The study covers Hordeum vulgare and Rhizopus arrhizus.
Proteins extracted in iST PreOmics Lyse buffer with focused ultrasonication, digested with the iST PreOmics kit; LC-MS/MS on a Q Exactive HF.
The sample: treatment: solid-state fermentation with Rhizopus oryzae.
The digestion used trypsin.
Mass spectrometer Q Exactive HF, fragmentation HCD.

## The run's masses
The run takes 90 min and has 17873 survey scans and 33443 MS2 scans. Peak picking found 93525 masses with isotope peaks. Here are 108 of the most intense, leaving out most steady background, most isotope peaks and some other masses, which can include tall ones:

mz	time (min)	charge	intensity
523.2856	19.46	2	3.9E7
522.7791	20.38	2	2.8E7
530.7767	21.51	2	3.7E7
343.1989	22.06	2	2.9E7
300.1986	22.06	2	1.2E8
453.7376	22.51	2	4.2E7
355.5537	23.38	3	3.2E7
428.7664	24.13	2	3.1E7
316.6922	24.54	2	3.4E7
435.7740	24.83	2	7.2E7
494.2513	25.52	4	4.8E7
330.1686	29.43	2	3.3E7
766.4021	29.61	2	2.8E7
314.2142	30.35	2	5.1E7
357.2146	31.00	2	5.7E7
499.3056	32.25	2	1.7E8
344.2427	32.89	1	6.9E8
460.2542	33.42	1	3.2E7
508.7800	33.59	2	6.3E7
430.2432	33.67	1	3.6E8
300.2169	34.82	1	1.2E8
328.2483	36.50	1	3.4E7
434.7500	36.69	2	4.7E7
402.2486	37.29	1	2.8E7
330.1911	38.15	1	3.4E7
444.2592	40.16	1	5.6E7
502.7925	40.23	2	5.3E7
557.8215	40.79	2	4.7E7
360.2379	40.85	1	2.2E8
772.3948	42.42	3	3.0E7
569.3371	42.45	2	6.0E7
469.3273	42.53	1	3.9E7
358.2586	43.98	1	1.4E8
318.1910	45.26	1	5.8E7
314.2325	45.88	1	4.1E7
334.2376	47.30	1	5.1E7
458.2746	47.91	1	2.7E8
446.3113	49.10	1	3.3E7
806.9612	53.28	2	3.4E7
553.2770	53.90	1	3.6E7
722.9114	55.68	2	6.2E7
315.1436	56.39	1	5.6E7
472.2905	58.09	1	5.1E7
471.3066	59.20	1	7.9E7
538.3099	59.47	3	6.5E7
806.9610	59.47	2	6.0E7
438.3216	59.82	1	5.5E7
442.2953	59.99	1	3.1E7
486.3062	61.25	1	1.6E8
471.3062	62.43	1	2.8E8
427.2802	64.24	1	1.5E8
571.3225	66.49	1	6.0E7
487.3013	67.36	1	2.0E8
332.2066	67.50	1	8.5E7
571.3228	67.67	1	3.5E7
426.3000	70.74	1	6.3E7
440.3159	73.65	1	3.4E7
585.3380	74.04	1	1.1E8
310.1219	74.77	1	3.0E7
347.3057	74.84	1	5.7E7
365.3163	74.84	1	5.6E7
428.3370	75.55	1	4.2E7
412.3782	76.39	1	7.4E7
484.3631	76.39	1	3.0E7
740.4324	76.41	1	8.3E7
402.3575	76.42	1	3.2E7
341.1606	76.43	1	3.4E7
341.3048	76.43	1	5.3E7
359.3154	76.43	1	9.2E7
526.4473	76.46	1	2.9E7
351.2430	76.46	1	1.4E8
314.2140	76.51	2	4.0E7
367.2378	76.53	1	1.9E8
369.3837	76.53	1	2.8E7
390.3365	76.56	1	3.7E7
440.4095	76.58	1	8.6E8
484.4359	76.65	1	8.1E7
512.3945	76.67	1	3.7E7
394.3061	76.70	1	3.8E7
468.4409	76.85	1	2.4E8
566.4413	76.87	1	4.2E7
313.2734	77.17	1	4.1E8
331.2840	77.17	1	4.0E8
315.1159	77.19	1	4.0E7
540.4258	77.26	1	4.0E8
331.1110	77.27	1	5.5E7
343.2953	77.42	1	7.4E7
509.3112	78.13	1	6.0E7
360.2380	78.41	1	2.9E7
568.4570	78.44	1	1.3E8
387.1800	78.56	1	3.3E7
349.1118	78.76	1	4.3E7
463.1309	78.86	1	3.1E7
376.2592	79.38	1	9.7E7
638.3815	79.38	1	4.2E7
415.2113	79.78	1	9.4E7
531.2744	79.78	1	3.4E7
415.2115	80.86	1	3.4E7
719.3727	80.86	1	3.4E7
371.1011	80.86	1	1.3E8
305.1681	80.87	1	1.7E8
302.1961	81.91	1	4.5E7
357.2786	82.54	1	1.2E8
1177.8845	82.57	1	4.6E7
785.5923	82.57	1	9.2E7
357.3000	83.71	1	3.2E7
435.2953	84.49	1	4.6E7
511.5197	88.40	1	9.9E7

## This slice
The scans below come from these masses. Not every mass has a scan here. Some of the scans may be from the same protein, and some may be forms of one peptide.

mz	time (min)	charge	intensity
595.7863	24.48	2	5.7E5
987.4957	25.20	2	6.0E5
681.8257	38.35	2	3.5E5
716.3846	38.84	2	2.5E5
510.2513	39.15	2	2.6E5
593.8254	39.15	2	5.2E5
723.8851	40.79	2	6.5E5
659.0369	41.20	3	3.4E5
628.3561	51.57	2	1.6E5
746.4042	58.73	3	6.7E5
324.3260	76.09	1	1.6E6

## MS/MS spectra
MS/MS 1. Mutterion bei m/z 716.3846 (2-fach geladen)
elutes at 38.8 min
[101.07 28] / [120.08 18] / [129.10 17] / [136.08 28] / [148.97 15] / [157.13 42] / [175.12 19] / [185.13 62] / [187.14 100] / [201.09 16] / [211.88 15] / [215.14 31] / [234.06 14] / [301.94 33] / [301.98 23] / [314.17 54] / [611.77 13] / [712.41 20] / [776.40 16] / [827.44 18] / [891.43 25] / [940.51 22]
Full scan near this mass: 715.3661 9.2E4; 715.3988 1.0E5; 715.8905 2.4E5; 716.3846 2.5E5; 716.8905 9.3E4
Interpretation: LAELIDAGM[+15.9949]NIVR via the M+1 peak
Chance of being right: 75%
Competing matches: something unlisted [25%]
From: Pyruvate kinase (G6F51_002032, A0A9P7BPR3, Rhizopus oryzae), if the peptide is right
Assigned peaks: 175.12 y1, 776.40 y7, 891.43 y8, 185.13 b2, 314.17 b3, 712.41 y7-CH4SO, 827.44 y8-CH4SO, 157.13 a2

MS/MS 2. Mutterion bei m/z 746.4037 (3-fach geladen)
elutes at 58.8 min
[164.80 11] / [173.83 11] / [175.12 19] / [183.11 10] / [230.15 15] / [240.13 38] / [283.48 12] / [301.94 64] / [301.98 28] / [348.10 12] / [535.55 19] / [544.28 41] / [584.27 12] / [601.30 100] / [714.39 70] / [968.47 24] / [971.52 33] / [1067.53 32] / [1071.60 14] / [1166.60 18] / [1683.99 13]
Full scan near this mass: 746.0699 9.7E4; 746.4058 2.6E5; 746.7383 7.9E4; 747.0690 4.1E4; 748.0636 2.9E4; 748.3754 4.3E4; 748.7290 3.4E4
Interpretation: TGINPAEIGDVVVGTVLGPGSQR via the M+1 peak
Chance of being right: 90%
From: acetyl-CoA C-acyltransferase (F2CXK6, Hordeum vulgare)
Assigned peaks: 175.12 y1, 544.28 y5, 601.30 y6, 714.39 y7, 971.52 y10, 968.47 b10, 1067.53 b11, 1166.60 b12, 584.27 y6-NH3

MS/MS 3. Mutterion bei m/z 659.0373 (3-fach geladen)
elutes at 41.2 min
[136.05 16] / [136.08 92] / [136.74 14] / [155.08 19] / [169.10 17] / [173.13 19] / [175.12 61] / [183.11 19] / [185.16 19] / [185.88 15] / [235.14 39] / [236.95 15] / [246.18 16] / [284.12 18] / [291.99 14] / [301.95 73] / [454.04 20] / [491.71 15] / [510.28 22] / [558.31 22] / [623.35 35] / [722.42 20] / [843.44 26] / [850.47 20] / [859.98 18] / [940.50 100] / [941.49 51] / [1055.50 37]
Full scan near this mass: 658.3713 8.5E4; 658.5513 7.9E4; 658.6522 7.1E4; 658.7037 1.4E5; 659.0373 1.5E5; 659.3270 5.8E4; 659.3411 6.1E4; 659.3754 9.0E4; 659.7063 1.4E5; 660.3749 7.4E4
Interpretation: VPANQLVQLAPGEVFVHR via the M+1 peak
Chance of being right: 90%
From: Carbonic anhydrase (G6F51_010041, A0A9P7C6E5, Rhizopus oryzae)
Assigned peaks: 175.12 y1, 558.31 y4, 843.44 y7, 940.50 y8, 510.28 b5, 623.35 b6, 722.42 b7, 850.47 b8, 284.12 int PGE

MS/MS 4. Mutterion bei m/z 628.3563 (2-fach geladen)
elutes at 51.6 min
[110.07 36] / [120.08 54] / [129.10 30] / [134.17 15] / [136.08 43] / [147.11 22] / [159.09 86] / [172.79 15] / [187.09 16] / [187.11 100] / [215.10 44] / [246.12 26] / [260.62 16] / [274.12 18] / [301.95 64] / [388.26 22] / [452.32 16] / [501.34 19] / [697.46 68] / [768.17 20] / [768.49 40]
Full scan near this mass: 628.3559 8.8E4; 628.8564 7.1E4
Interpretation: DVSWAPVLGLAK
Chance of being right: 99%
From: Predicted protein (LOC123428006, F2DJ14, Hordeum vulgare)
Assigned peaks: 147.11 y1, 388.26 y4, 501.34 y5, 697.46 y7, 768.49 y8, 215.10 b2, 129.10 y1-H2O, 187.11 a2, 246.12 int SW-CO, 274.12 int SW, 159.09 W immonium

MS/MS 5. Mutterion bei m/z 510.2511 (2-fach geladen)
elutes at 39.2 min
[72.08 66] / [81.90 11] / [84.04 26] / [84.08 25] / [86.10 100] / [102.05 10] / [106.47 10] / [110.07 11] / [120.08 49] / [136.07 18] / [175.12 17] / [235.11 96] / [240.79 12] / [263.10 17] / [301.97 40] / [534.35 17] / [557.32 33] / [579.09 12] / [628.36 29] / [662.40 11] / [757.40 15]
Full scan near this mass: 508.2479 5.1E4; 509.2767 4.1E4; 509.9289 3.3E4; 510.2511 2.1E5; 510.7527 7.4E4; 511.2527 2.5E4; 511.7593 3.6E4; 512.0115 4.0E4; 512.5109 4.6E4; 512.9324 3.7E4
Interpretation: DFEAPVWR
Chance of being right: 98%
From: Predicted protein (LOC123428006, F2DJ14, Hordeum vulgare)
Assigned peaks: 175.12 y1, 557.32 y4, 628.36 y5, 757.40 y6, 263.10 b2, 235.11 a2, 72.08 V immonium, 84.04 E-H2O immonium, 102.05 E immonium, 120.08 F immonium

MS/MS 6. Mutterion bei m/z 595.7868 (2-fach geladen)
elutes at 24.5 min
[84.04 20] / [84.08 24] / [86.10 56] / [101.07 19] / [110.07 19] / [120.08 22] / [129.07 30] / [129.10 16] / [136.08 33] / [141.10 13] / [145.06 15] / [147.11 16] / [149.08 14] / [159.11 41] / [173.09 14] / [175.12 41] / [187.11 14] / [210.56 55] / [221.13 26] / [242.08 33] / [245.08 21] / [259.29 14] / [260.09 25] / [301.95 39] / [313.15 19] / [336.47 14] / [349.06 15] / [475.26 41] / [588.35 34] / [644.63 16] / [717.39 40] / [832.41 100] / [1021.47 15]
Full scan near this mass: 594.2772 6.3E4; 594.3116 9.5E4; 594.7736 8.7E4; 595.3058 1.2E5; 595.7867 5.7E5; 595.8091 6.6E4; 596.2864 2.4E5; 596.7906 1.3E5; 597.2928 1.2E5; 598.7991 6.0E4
Interpretation: GDSVDELSNVR
Chance of being right: 99%
From: acetyl-CoA C-acyltransferase (F2CXK6, Hordeum vulgare)
Assigned peaks: 175.12 y1, 475.26 y4, 588.35 y5, 717.39 y6, 832.41 y7, 260.09 b3, 242.08 b3-H2O, 145.06 a2, 159.11 int SV-CO, 187.11 int SV, 245.08 int DE, 84.04 E-H2O immonium, 86.10 L/I immonium

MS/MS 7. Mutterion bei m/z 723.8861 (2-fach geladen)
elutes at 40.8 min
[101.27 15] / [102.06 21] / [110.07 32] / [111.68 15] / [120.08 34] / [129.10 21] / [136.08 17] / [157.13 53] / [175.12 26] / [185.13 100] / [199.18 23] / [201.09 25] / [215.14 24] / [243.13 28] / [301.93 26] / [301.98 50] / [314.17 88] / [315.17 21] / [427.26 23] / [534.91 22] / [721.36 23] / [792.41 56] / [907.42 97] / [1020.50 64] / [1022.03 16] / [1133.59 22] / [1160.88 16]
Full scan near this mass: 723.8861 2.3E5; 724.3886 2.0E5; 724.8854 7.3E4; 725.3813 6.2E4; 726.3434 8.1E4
Interpretation: LAELIDAGM[+31.9898]NIVR
Chance of being right: 85%
Competing matches: something unlisted [15%]
From: Pyruvate kinase (G6F51_002032, A0A9P7BPR3, Rhizopus oryzae)
Assigned peaks: 175.12 y1, 721.36 y6, 792.41 y7, 907.42 y8, 1020.50 y9, 1133.59 y10, 185.13 b2, 314.17 b3, 427.26 b4, 157.13 a2, 201.09 int AE, 215.14 int EL-CO, 243.13 int EL, 102.06 E immonium

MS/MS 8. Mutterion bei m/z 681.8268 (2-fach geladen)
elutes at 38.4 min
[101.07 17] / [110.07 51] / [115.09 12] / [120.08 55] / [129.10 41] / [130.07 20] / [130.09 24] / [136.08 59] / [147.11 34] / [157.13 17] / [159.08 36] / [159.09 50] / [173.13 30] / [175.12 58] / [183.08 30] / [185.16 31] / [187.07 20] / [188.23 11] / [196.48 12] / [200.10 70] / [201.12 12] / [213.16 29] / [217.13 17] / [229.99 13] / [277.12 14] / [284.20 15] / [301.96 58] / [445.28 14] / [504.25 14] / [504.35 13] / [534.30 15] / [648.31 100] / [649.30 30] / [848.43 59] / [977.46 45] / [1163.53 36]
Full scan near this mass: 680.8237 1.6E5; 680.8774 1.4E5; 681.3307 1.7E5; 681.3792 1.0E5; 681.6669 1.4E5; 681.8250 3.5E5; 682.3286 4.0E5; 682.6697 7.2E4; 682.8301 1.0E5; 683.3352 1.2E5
Interpretation: AQWESLPFNDR
Chance of being right: 99%
From: Multifunctional fusion protein (G6F51_010057, A0A9P6Y2N9, Rhizopus oryzae)
Assigned peaks: 175.12 y1, 648.31 y5, 848.43 y7, 977.46 y8, 1163.53 y9, 200.10 b2, 183.08 b2-NH3, 173.13 int SL-CO, 201.12 int SL, 101.07 Q immonium, 120.08 F immonium, 159.09 W immonium

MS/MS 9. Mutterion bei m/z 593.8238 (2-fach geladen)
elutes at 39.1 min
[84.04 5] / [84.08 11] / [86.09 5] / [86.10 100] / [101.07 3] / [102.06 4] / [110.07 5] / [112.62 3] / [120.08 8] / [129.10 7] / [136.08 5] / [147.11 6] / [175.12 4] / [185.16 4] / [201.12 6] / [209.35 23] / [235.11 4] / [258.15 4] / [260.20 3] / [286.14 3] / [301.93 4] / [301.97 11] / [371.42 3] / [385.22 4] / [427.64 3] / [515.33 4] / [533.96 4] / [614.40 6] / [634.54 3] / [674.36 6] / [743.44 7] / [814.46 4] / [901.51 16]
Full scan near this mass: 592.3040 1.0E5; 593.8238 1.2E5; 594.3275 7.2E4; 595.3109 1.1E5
Interpretation: DGISAEVINLR
Chance of being right: 99%
From: Pyruvate dehydrogenase E1 component subunit beta (G6F51_001015, A0A9P6YMY1, Rhizopus oryzae)
Assigned peaks: 175.12 y1, 515.33 y4, 614.40 y5, 743.44 y6, 814.46 y7, 901.51 y8, 286.14 b3, 385.22 y3-NH3, 258.15 a3, 201.12 int IS, 84.04 E-H2O immonium, 86.10 L/I immonium, 102.06 E immonium

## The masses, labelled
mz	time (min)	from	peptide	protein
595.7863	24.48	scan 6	GDSVDELSNVR	acetyl-CoA C-acyltransferase (F2CXK6)
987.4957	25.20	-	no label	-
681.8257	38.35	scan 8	AQWESLPFNDR	Multifunctional fusion protein (A0A9P6Y2N9)
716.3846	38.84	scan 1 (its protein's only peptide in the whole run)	LAELIDAGM[+15.9949]NIVR via the M+1 peak (uncertain)	Pyruvate kinase (A0A9P7BPR3), if the peptide is right (rests on one peptide)
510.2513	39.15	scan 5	DFEAPVWR	Predicted protein (F2DJ14)
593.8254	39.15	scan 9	DGISAEVINLR	Pyruvate dehydrogenase E1 component subunit beta (A0A9P6YMY1)
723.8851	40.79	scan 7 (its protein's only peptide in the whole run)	LAELIDAGM[+31.9898]NIVR	Pyruvate kinase (A0A9P7BPR3) (rests on one peptide)
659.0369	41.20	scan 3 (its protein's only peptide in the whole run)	VPANQLVQLAPGEVFVHR via the M+1 peak	Carbonic anhydrase (A0A9P7C6E5) (rests on one peptide)
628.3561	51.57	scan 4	DVSWAPVLGLAK	Predicted protein (F2DJ14)
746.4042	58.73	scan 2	TGINPAEIGDVVVGTVLGPGSQR via the M+1 peak	acetyl-CoA C-acyltransferase (F2CXK6)
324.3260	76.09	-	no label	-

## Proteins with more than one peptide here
- Scans 2 and 6: 2 peptides of acetyl-CoA C-acyltransferase (F2CXK6, Hordeum vulgare). These scans cover residues 87-109 and 436-446 of its 460 residues.
- Scans 4 and 5: 2 peptides of Predicted protein (LOC123428006, F2DJ14, Hordeum vulgare). These scans cover residues 215-226 and 257-264 of its 317 residues.